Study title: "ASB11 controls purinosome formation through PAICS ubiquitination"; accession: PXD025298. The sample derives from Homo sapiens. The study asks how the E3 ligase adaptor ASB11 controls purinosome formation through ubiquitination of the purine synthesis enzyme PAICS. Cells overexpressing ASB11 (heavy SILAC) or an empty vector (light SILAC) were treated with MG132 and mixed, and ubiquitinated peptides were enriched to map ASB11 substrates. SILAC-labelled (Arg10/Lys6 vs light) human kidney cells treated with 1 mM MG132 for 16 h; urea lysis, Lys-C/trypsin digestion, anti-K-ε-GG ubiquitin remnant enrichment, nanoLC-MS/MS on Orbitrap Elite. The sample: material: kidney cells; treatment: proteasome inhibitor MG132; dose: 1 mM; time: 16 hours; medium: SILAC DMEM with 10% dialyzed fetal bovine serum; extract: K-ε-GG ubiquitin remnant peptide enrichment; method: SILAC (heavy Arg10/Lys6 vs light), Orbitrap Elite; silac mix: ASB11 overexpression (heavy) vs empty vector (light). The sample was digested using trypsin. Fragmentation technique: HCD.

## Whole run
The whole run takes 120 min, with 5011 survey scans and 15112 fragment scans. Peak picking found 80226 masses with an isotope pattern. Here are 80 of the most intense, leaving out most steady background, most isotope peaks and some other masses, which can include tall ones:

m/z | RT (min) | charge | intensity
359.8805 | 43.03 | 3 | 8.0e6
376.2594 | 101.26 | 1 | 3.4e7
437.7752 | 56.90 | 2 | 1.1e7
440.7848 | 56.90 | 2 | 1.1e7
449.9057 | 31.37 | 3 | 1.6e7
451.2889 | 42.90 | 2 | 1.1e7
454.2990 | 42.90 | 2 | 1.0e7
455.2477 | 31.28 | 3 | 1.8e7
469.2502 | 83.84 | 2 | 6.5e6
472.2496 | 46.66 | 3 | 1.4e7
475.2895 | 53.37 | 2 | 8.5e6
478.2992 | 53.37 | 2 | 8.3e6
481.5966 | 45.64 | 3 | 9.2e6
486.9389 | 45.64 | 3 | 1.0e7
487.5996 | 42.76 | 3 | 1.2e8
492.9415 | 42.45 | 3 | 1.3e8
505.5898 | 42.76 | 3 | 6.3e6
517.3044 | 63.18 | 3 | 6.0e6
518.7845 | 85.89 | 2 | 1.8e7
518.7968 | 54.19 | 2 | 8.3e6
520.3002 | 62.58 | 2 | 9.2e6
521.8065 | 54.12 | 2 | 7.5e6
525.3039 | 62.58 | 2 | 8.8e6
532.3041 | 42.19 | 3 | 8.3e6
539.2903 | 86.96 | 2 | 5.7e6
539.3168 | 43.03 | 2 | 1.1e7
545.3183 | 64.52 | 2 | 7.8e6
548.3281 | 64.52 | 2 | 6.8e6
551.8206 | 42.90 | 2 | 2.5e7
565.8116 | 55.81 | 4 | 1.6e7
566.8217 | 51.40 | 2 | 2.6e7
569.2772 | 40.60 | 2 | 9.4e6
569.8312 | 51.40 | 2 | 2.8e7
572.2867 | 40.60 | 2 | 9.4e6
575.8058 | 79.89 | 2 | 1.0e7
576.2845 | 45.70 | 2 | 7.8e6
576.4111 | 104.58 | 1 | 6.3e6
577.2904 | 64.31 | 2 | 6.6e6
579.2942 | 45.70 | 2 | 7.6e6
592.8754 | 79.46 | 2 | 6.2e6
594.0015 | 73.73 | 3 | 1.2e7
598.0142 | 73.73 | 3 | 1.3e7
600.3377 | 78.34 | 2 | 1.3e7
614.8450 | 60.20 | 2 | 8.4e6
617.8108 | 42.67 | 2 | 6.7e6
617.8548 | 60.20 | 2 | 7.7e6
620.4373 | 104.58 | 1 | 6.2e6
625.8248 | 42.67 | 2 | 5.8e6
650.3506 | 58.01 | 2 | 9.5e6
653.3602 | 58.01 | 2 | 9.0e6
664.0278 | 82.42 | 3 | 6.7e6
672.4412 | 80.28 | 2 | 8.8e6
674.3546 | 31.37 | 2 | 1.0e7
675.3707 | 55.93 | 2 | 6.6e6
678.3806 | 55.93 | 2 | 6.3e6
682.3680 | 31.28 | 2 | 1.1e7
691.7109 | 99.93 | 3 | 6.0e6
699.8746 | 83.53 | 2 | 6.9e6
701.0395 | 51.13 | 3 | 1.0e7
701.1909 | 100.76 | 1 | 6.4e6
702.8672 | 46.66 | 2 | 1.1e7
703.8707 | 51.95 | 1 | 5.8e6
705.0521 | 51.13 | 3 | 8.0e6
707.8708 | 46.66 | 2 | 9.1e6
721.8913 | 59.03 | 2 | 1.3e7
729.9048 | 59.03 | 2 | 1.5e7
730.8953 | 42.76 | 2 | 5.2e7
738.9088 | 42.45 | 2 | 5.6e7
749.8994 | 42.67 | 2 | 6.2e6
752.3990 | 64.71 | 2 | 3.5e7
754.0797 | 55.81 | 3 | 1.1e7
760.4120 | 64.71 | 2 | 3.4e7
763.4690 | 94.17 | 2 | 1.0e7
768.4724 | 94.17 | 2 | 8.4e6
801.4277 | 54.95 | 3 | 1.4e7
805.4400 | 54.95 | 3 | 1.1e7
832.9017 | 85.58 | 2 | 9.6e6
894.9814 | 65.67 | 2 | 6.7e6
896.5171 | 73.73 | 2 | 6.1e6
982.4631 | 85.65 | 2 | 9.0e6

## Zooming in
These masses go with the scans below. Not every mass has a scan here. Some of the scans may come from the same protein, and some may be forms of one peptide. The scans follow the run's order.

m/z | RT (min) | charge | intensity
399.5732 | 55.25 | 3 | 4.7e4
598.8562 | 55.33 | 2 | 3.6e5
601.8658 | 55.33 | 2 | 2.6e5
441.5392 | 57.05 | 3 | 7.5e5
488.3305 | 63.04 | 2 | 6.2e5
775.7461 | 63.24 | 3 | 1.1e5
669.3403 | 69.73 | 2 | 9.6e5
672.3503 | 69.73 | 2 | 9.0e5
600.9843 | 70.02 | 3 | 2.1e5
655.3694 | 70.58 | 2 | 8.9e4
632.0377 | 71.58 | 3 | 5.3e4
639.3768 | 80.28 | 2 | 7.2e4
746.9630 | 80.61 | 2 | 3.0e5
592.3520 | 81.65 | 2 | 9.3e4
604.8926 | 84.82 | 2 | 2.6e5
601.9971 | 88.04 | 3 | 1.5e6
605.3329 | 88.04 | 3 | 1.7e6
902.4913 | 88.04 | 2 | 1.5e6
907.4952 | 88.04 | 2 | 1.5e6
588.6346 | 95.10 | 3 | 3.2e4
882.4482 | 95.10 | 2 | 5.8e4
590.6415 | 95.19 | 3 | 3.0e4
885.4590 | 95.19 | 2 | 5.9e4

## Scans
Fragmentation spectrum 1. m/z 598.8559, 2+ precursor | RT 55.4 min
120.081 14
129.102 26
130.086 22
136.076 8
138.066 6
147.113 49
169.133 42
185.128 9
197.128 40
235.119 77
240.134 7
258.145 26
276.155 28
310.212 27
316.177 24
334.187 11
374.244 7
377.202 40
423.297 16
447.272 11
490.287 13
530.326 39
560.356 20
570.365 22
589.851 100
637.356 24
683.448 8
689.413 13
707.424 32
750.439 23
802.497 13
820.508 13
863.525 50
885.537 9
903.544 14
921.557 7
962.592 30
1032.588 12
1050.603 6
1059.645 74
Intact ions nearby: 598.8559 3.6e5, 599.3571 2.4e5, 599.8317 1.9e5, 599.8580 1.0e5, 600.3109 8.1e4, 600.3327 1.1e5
Peaks accounted for:
* 120.081 = F immonium
* 129.102 = y1-H2O
* 130.086 = y1-NH3
* 147.113 = y1
* 169.133 = internal-PV-CO
* 197.128 = internal-PV
* 235.119 = b2
* 258.145 = y2-H2O
* 276.155 = y2
* 310.212 = internal-PVL
* 316.177 = b3-H2O
* 334.187 = b3
* 374.244 = internal-LIF
* 377.202 = y3
* 423.297 = internal-PVLI
* 447.272 = b4
* 490.287 = y4
* 530.326 = y9^2+
* 560.356 = b5
* 570.365 = internal-PVLIF
* 589.851 = precursor-H2O^2+
* 637.356 = y5
* 683.448 = internal-PVLIFI
* 689.413 = b6-H2O
* 707.424 = b6
* 750.439 = y6
* 802.497 = b7-H2O
* 820.508 = b7
* 863.525 = y7
* 903.544 = b8-H2O
* 921.557 = b8
* 962.592 = y8
* 1032.588 = b9-H2O
* 1050.603 = b9
* 1059.645 = y9
Candidates:
#1 HPVLIFITEK	0.99
Protein: Nucleolar protein 11 (NOL11, Q9H8H0)

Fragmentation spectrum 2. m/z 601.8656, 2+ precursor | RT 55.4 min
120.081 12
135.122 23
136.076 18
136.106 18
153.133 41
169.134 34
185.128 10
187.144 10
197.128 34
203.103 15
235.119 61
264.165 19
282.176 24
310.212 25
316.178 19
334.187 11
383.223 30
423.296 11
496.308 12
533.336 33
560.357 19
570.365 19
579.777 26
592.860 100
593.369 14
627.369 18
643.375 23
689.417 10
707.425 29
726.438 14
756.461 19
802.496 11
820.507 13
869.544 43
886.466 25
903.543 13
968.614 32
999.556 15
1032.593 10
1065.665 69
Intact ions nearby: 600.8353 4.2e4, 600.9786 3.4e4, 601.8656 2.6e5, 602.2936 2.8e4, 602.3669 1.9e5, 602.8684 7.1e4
Compared with scan 1, the neutral mass is about 6.02 Da heavier. Shared peaks include scan 1's b2, b3, b5, b6 and b7. Moved by the same mass: that scan's y1 to 153.133, y2 to 282.176, y3 to 383.223, y4 to 496.308, y5 to 643.375.
Peaks accounted for:
* 120.081 = F immonium
* 135.122 = y1-H2O
* 136.106 = y1-NH3
* 153.133 = y1
* 169.134 = internal-PV-CO
* 197.128 = internal-PV
* 235.119 = b2
* 264.165 = y2-H2O
* 282.176 = y2
* 310.212 = internal-PVL
* 316.178 = b3-H2O
* 334.187 = b3
* 383.223 = y3
* 423.296 = internal-PVLI
* 496.308 = y4
* 533.336 = y9^2+
* 560.357 = b5
* 570.365 = internal-PVLIF
* 592.860 = precursor-H2O^2+
* 593.369 = precursor-H2O^2+ isotope
* 643.375 = y5
* 689.417 = b6-H2O
* 707.425 = b6
* 756.461 = y6
* 802.496 = b7-H2O
* 820.507 = b7
* 869.544 = y7
* 903.543 = b8-H2O
* 968.614 = y8
* 1032.593 = b9-H2O
* 1065.665 = y9
Candidates:
#1 HPVLIFITEK(+6)	0.99
Protein: Nucleolar protein 11 (NOL11, Q9H8H0)

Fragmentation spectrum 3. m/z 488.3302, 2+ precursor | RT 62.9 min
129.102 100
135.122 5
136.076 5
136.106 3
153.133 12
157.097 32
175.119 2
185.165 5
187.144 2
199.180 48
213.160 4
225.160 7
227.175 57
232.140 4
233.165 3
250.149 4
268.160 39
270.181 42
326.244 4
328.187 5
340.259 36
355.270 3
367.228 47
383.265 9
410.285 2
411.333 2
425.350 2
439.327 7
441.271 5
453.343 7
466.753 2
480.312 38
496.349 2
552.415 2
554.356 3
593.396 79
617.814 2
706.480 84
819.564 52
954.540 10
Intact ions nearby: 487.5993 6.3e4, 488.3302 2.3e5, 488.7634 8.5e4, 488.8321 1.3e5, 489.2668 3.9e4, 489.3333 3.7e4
Peaks accounted for:
* 129.102 = a2
* 135.122 = y1-H2O
* 136.106 = y1-NH3
* 153.133 = y1
* 157.097 = b2
* 185.165 = internal-VI-CO
* 199.180 = internal-IL-CO
* 213.160 = internal-VI
* 227.175 = internal-IL
* 250.149 = y2-H2O
* 268.160 = y2
* 270.181 = b3
* 326.244 = internal-VIL
* 328.187 = internal-IVD
* 340.259 = internal-ILL
* 355.270 = a4
* 367.228 = y3
* 383.265 = b4
* 410.285 = y7^2+
* 439.327 = internal-VILL
* 441.271 = internal-LIVD
* 453.343 = internal-ILLI
* 480.312 = y4
* 496.349 = b5
* 593.396 = y5
* 706.480 = y6
* 819.564 = y7
Candidates:
#1 GVILLIVDK(+6)	0.99
Protein: Eukaryotic translation initiation factor 4 gamma 2 (EIF4G2, P78344)

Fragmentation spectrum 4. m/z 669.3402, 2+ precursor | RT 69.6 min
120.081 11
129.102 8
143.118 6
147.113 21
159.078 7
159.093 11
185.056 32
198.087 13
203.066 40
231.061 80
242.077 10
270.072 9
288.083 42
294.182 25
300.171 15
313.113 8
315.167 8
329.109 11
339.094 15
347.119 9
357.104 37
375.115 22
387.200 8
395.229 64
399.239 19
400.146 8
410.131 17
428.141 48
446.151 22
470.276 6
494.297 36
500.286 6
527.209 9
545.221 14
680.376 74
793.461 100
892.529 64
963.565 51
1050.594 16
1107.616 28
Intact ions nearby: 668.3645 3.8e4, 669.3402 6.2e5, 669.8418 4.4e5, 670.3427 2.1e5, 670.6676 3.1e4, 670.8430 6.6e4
Peaks accounted for:
* 120.081 = F immonium
* 129.102 = y1-H2O
* 147.113 = y1
* 159.078 = internal-SA
* 159.093 = W immonium
* 203.066 = a2
* 231.061 = b2
* 270.072 = b3-H2O
* 288.083 = b3
* 294.182 = y2
* 300.171 = internal-IW
* 315.167 = internal-GSAV
* 347.119 = a4
* 357.104 = b4-H2O
* 375.115 = b4
* 387.200 = internal-WVT
* 395.229 = y3
* 399.239 = internal-VIW
* 428.141 = b5-H2O
* 446.151 = b5
* 470.276 = internal-AVIW
* 494.297 = y4
* 500.286 = internal-IWVT
* 527.209 = b6-H2O
* 545.221 = b6
* 680.376 = y5
* 793.461 = y6
* 892.529 = y7
* 963.565 = y8
* 1050.594 = y9
* 1107.616 = y10
Candidates:
#1 DDGSAVIWVTFK	0.99
Protein: Coactosin-like protein (COTL1, Q14019)

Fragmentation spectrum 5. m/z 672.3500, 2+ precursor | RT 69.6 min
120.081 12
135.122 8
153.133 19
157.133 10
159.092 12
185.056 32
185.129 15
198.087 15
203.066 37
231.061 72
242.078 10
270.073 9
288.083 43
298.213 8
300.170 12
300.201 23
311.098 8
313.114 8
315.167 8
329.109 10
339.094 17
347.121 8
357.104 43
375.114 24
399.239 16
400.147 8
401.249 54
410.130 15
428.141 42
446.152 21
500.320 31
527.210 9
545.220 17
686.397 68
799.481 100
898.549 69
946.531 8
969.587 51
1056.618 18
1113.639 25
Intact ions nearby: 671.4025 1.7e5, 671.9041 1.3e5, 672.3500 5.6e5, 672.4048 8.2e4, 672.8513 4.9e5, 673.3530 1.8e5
Against scan 4, this peptide measures about 6.02 Da heavier. Shared peaks include that scan's b2, b3, b4, b5 and b6. Shifted by that mass: that scan's y1 to 153.133, y2 to 300.201, y3 to 401.249, y4 to 500.320, y5 to 686.397.
Peaks accounted for:
* 120.081 = F immonium
* 135.122 = y1-H2O
* 153.133 = y1
* 159.092 = W immonium
* 203.066 = a2
* 231.061 = b2
* 270.073 = b3-H2O
* 288.083 = b3
* 300.170 = internal-IW
* 300.201 = y2
* 315.167 = internal-GSAV
* 347.121 = a4
* 357.104 = b4-H2O
* 375.114 = b4
* 399.239 = internal-VIW
* 401.249 = y3
* 428.141 = b5-H2O
* 446.152 = b5
* 500.320 = y4
* 527.210 = b6-H2O
* 545.220 = b6
* 686.397 = y5
* 799.481 = y6
* 898.549 = y7
* 969.587 = y8
* 1056.618 = y9
* 1113.639 = y10
Candidates:
#1 DDGSAVIWVTFK(+6)	0.99
Protein: Coactosin-like protein (COTL1, Q14019)

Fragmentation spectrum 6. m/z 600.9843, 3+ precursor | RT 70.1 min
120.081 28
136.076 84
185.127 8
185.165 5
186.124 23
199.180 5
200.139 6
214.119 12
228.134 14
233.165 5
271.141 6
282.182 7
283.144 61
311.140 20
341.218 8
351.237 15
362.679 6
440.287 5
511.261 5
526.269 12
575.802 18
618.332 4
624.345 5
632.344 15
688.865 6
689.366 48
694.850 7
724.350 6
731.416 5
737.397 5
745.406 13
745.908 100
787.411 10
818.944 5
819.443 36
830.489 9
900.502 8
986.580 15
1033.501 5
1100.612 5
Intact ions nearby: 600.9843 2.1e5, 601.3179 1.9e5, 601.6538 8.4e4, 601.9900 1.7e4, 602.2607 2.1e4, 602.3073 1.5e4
Peaks accounted for:
* 120.081 = F immonium
* 136.076 = Y immonium
* 185.127 = y1
* 200.139 = internal-LN-CO
* 228.134 = internal-LN
* 283.144 = a2
* 311.140 = b2
* 341.218 = internal-LNL
* 351.237 = y2
* 362.679 = y5^2+
* 440.287 = internal-LNLV
* 526.269 = y8^2+
* 575.802 = y9^2+
* 632.344 = y10^2+
* 689.366 = y11^2+
* 724.350 = y5
* 737.397 = y12-NH3^2+
* 745.908 = y12^2+
* 819.443 = y13^2+
Candidates:
#1 YFLNLVLVDEEDR(+10)R(+10)	0.99
Protein: Vacuolar protein sorting-associated protein 26A (VPS26A, O75436)

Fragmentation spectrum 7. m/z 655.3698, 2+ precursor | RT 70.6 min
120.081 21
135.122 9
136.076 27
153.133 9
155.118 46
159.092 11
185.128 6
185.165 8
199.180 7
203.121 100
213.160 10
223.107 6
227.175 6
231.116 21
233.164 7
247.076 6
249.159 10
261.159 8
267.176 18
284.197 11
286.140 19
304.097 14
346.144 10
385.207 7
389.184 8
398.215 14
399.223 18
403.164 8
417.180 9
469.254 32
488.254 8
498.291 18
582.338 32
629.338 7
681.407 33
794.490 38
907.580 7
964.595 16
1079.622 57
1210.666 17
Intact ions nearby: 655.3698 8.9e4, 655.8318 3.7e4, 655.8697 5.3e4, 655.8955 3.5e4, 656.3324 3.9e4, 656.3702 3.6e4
Peaks accounted for:
* 135.122 = y1-H2O
* 153.133 = y1
* 185.128 = internal-IA
* 185.165 = internal-LV-CO
* 199.180 = internal-LL-CO
* 203.121 = a2
* 213.160 = internal-LV
* 227.175 = internal-LL
* 231.116 = b2
* 247.076 = internal-MD
* 267.176 = y2
* 284.197 = internal-GLL
* 286.140 = internal-DGL
* 304.097 = internal-MDG
* 346.144 = b3
* 398.215 = y3
* 399.223 = internal-DGLL
* 403.164 = b4
* 417.180 = internal-MDGL
* 469.254 = y4
* 582.338 = y5
* 629.338 = b6
* 681.407 = y6
* 794.490 = y7
* 907.580 = y8
* 964.595 = y9
* 1079.622 = y10
* 1210.666 = y11
Candidates:
#1 VMDGLLVIAMNK(+6)	0.99
Protein: Exosome complex component RRP45 (EXOSC9, Q06265)

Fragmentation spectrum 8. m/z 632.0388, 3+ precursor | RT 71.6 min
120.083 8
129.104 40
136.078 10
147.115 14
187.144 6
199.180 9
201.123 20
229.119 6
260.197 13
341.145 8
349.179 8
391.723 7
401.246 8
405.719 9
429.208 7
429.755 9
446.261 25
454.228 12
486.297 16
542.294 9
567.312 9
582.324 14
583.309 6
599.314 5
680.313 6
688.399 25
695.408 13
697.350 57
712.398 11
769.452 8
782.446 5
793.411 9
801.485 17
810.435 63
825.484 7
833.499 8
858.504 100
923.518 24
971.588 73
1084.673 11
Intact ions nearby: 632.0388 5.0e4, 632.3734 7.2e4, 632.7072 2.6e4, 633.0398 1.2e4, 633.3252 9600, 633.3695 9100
Peaks accounted for:
* 129.104 = y1-H2O
* 147.115 = y1
* 201.123 = a2
* 229.119 = b2
* 260.197 = y2
* 341.145 = internal-PEN
* 349.179 = b6^2+
* 401.246 = y6^2+
* 405.719 = b7^2+
* 429.208 = internal-K(gg)GE
* 429.755 = y7^2+
* 446.261 = y4
* 454.228 = internal-PENL
* 486.297 = y8^2+
* 542.294 = internal-LK(gg)GE
* 567.312 = internal-PENLL
* 583.309 = b5
* 688.399 = y5
* 697.350 = b6
* 769.452 = y13^2+
* 782.446 = a7
* 793.411 = b7-NH3
* 801.485 = y6
* 810.435 = b7
* 833.499 = y14^2+
* 858.504 = y7
* 923.518 = b8
* 971.588 = y8
* 1084.673 = y9
Candidates:
#1 DIKPENLLLGLK(gg)GELK	0.99
Protein: Aurora kinase B (AURKB, Q96GD4)

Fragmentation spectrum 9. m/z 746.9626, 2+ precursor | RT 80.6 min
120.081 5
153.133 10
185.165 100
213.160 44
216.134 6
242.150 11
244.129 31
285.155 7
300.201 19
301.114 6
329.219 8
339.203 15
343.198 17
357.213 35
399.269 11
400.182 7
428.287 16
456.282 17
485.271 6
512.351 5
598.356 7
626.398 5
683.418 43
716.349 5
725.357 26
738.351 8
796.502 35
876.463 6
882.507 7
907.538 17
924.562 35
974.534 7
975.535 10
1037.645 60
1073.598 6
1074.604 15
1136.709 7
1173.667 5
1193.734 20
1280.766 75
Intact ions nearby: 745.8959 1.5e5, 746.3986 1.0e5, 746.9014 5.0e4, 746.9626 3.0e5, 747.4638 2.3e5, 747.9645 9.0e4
Peaks accounted for:
* 120.081 = F immonium
* 153.133 = y1
* 185.165 = a2
* 213.160 = b2
* 242.150 = internal-LQ
* 244.129 = internal-SGV
* 285.155 = internal-LGN
* 329.219 = a4
* 339.203 = b4-H2O
* 357.213 = b4
* 399.269 = y3
* 428.287 = a5
* 456.282 = b5
* 512.351 = y4
* 626.398 = y5
* 683.418 = y6
* 796.502 = y7
* 907.538 = y8-NH3
* 924.562 = y8
* 1037.645 = y9
* 1136.709 = y10
* 1193.734 = b12
* 1280.766 = y12
Candidates:
#1 VISGVLQLGNIVFK(+6)	0.99
Protein: Myosin-9 (MYH9, P35579)

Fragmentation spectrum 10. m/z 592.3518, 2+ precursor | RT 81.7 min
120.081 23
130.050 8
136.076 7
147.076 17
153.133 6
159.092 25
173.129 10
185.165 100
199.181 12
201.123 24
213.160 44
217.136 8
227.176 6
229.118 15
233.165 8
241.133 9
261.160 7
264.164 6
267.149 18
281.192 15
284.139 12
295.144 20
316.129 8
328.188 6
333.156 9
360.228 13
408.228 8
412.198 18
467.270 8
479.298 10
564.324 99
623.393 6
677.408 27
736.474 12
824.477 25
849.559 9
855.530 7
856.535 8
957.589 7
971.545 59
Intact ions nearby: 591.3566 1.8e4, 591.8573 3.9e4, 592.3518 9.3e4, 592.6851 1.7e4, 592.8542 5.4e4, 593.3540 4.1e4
Peaks accounted for:
* 120.081 = F immonium
* 153.133 = y1
* 159.092 = W immonium
* 185.165 = a2
* 213.160 = b2
* 233.165 = internal-IF-CO
* 261.160 = internal-IF
* 264.164 = y2-NH3
* 267.149 = internal-FF-CO
* 281.192 = y2
* 284.139 = internal-PW
* 295.144 = internal-FF
* 360.228 = b3
* 408.228 = internal-IFF
* 412.198 = internal-PWQ
* 467.270 = y3
* 564.324 = y4
* 677.408 = y5
* 824.477 = y6
* 971.545 = y7
Candidates:
#1 VIFFLPWQK(+6)	0.99
Protein: Glycerol-3-phosphate dehydrogenase, mitochondrial (GPD2, P43304)

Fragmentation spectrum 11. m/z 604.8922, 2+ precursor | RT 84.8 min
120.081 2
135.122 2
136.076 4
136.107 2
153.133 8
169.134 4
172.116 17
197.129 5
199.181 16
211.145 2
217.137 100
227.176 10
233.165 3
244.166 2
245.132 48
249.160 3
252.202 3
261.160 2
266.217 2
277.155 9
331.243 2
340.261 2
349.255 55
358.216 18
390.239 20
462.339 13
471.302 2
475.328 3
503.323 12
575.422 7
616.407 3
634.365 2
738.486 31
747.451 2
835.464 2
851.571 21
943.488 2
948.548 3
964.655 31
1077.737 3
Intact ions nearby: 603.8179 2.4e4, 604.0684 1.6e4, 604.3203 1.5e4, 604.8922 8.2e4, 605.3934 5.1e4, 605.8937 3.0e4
Peaks accounted for:
* 135.122 = y1-H2O
* 136.076 = Y immonium
* 136.107 = y1-NH3
* 153.133 = y1
* 169.134 = internal-PV-CO
* 197.129 = internal-PV
* 199.181 = internal-IL-CO
* 211.145 = internal-LP
* 217.137 = a2
* 227.176 = internal-IL
* 245.132 = b2
* 249.160 = internal-IY-CO
* 252.202 = y2
* 277.155 = internal-IY
* 331.243 = y3-H2O
* 340.261 = internal-ILI
* 349.255 = y3
* 358.216 = b3
* 390.239 = internal-LIY
* 462.339 = y4
* 471.302 = b4
* 503.323 = internal-ILIY
* 575.422 = y5
* 634.365 = b5
* 738.486 = y6
* 747.451 = b6
* 851.571 = y7
* 964.655 = y8
* 1077.737 = y9
Candidates:
#1 MILIYLLPVK(+6)	0.99
Protein: PCI domain-containing protein 2 (PCID2, Q5JVF3)

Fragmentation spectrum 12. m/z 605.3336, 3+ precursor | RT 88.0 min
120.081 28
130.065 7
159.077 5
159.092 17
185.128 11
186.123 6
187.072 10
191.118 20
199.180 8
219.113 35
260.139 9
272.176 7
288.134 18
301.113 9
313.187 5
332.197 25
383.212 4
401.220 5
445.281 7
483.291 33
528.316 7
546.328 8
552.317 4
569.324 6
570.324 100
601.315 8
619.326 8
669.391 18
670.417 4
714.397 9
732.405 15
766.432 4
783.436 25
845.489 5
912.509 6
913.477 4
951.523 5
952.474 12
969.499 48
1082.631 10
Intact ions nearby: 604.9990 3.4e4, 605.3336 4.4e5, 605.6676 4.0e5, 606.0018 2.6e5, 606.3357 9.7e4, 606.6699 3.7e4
Peaks accounted for:
* 120.081 = F immonium
* 159.077 = internal-GE-CO
* 159.092 = W immonium
* 185.128 = y1
* 187.072 = internal-GE
* 191.118 = a2
* 219.113 = b2
* 260.139 = internal-TW-CO
* 288.134 = internal-TW
* 301.113 = internal-GEN
* 313.187 = y2
* 332.197 = b3
* 383.212 = y7-H2O^2+
* 401.220 = internal-ITW
* 445.281 = b4
* 483.291 = y4
* 528.316 = b5-H2O
* 546.328 = b5
* 552.317 = y5-H2O
* 570.324 = y5
* 669.391 = y6
* 714.397 = b6-H2O
* 732.405 = b6
* 783.436 = y7
* 845.489 = b7
* 952.474 = y9-NH3
* 969.499 = y9
Candidates:
#1 FALITWIGENVSGLQR(+10)	0.99
Protein: Coactosin-like protein (COTL1, Q14019)

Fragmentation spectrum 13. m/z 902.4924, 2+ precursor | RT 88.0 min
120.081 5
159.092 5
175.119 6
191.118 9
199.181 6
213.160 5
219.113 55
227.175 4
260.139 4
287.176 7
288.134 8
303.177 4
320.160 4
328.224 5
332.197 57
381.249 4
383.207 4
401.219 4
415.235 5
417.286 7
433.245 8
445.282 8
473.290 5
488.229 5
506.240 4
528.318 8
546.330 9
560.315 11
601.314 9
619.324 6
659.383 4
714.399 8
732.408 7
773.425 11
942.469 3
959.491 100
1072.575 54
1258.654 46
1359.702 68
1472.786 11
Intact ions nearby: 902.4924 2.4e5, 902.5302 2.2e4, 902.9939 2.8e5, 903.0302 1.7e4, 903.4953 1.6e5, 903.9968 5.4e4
Relative to scan 12, the neutral mass is about 10.01 Da lighter. The peaks in common include scan 12's b2, b3, b4, b5 and b6. Moved by the same mass: scan 12's y1 to 175.119, y2 to 303.177, y5 to 560.315, y6 to 659.383, y7 to 773.425.
Peaks accounted for:
* 120.081 = F immonium
* 159.092 = W immonium
* 175.119 = y1
* 191.118 = a2
* 199.181 = internal-LI-CO
* 219.113 = b2
* 227.175 = internal-LI
* 260.139 = internal-TW-CO
* 288.134 = internal-TW
* 303.177 = y2
* 328.224 = internal-LIT
* 332.197 = b3
* 383.207 = internal-ITW-H2O
* 401.219 = internal-ITW
* 417.286 = a4
* 445.282 = b4
* 528.318 = b5-H2O
* 546.330 = b5
* 560.315 = y5
* 659.383 = y6
* 714.399 = b6-H2O
* 732.408 = b6
* 773.425 = y7
* 942.469 = y9-NH3
* 959.491 = y9
* 1072.575 = y10
* 1258.654 = y11
* 1359.702 = y12
* 1472.786 = y13
Candidates:
#1 FALITWIGENVSGLQR	0.99
Protein: Coactosin-like protein (COTL1, Q14019)

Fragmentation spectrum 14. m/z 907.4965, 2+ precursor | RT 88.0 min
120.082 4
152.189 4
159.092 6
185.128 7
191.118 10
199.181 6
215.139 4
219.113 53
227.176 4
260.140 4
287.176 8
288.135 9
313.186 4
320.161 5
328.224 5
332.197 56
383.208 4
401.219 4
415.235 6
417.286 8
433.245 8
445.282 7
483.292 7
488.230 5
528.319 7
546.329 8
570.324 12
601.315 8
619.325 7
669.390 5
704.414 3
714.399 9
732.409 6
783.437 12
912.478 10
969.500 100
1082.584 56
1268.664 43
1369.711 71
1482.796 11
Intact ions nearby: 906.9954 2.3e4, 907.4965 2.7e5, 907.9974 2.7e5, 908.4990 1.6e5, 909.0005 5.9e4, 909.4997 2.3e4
The same neutral mass as scan 12, in a different charge state and at about the same time. Recurring here: that scan's b6, y1, y2, y4, y5, y6, y7 and y9.
Peaks accounted for:
* 120.082 = F immonium
* 159.092 = W immonium
* 185.128 = y1
* 191.118 = a2
* 199.181 = internal-LI-CO
* 215.139 = internal-IT
* 219.113 = b2
* 227.176 = internal-LI
* 260.140 = internal-TW-CO
* 288.135 = internal-TW
* 313.186 = y2
* 328.224 = internal-LIT
* 332.197 = b3
* 383.208 = internal-ITW-H2O
* 401.219 = internal-ITW
* 417.286 = a4
* 445.282 = b4
* 483.292 = y4
* 528.319 = b5-H2O
* 546.329 = b5
* 570.324 = y5
* 669.390 = y6
* 704.414 = a6
* 714.399 = b6-H2O
* 732.409 = b6
* 783.437 = y7
* 912.478 = y8
* 969.500 = y9
* 1082.584 = y10
* 1268.664 = y11
* 1369.711 = y12
* 1482.796 = y13
Candidates:
#1 FALITWIGENVSGLQR(+10)	0.99
Protein: Coactosin-like protein (COTL1, Q14019)

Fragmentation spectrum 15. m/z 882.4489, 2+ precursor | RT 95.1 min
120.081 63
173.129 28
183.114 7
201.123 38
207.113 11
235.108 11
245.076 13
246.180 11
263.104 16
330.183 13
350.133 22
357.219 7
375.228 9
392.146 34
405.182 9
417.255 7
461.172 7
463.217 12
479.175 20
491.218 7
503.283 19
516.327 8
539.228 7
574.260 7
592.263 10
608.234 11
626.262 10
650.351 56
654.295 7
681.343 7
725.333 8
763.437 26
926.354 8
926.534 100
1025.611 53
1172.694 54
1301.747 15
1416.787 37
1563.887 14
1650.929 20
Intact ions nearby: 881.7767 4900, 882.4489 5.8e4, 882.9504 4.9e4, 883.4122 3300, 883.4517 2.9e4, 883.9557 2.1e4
Peaks accounted for:
* 120.081 = F immonium
* 173.129 = a2
* 183.114 = b2-H2O
* 201.123 = b2
* 207.113 = internal-SF-CO
* 235.108 = internal-SF
* 245.076 = internal-DE
* 246.180 = y2
* 263.104 = internal-FD
* 330.183 = b3-H2O
* 350.133 = internal-SFD
* 357.219 = y3-H2O
* 375.228 = y3
* 392.146 = internal-FDE
* 405.182 = internal-FQE
* 463.217 = b4
* 479.175 = internal-SFDE
* 491.218 = internal-DEFV
* 503.283 = y4
* 592.263 = b5
* 650.351 = y5
* 763.437 = y6
Candidates:
#1 ISFDEFVYIFQEVK	0.99
Protein: Plastin-3 (PLS3, P13797)

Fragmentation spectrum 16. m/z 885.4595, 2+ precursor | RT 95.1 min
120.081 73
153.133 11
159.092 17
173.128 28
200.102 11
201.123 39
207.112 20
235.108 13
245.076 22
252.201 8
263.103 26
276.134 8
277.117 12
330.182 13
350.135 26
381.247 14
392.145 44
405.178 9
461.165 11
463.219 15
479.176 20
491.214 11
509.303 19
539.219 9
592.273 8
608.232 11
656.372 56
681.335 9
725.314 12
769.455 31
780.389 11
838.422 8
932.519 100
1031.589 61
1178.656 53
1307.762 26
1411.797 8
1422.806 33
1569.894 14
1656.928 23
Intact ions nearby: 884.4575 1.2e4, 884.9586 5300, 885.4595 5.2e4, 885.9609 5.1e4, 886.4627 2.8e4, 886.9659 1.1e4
Compared with scan 15, the neutral mass is about 6.02 Da heavier. Recurring here: that scan's b2 and b4. Moved by the same mass: that scan's y2 to 252.201, y3 to 381.247, y4 to 509.303, y5 to 656.372, y6 to 769.455.
Peaks accounted for:
* 120.081 = F immonium
* 153.133 = y1
* 173.128 = a2
* 201.123 = b2
* 207.112 = internal-SF-CO
* 235.108 = internal-SF
* 245.076 = internal-DE
* 252.201 = y2
* 263.103 = internal-FD
* 276.134 = internal-FQ
* 277.117 = internal-EF
* 330.182 = b3-H2O
* 350.135 = internal-SFD
* 381.247 = y3
* 392.145 = internal-FDE
* 405.178 = internal-FQE
* 463.219 = b4
* 479.176 = internal-SFDE
* 491.214 = internal-DEFV
* 509.303 = y4
* 539.219 = internal-FDEF
* 656.372 = y5
* 769.455 = y6
* 932.519 = y7
* 1031.589 = y8
* 1178.656 = y9
Candidates:
#1 ISFDEFVYIFQEVK(+6)	0.99
Protein: Plastin-3 (PLS3, P13797)

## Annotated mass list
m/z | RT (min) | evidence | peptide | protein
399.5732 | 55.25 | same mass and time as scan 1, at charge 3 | HPVLIFITEK | NOL11
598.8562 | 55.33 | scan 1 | HPVLIFITEK | NOL11
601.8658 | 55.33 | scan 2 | HPVLIFITEK(+6) | NOL11
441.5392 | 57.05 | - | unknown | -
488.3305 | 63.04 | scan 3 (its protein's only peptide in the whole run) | GVILLIVDK(+6) | EIF4G2 (rests on one peptide)
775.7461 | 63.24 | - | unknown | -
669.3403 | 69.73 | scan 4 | DDGSAVIWVTFK | COTL1
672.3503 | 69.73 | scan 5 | DDGSAVIWVTFK(+6) | COTL1
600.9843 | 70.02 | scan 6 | YFLNLVLVDEEDR(+10)R(+10) | VPS26A
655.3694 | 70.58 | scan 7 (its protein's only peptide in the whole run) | VMDGLLVIAMNK(+6) | EXOSC9 (rests on one peptide)
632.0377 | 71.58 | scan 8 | DIKPENLLLGLK(gg)GELK | AURKB
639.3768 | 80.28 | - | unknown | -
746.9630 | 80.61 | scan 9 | VISGVLQLGNIVFK(+6) | MYH9
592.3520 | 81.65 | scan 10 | VIFFLPWQK(+6) | GPD2
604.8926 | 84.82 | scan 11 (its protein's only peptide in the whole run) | MILIYLLPVK(+6) | PCID2 (rests on one peptide)
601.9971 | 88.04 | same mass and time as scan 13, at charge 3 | FALITWIGENVSGLQR | COTL1
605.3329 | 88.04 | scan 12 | FALITWIGENVSGLQR(+10) | COTL1
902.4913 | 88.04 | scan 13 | FALITWIGENVSGLQR | COTL1
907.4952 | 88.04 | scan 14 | FALITWIGENVSGLQR(+10) | COTL1
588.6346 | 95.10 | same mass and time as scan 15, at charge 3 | ISFDEFVYIFQEVK | PLS3
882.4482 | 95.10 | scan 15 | ISFDEFVYIFQEVK | PLS3
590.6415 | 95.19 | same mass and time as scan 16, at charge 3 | ISFDEFVYIFQEVK(+6) | PLS3
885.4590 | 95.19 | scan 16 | ISFDEFVYIFQEVK(+6) | PLS3

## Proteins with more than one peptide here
- Scans 4, 5, 12, 13 and 14: 2 peptides of Coactosin-like protein (COTL1, Q14019). These scans cover residues 19-30 and 76-91 of its 142 residues.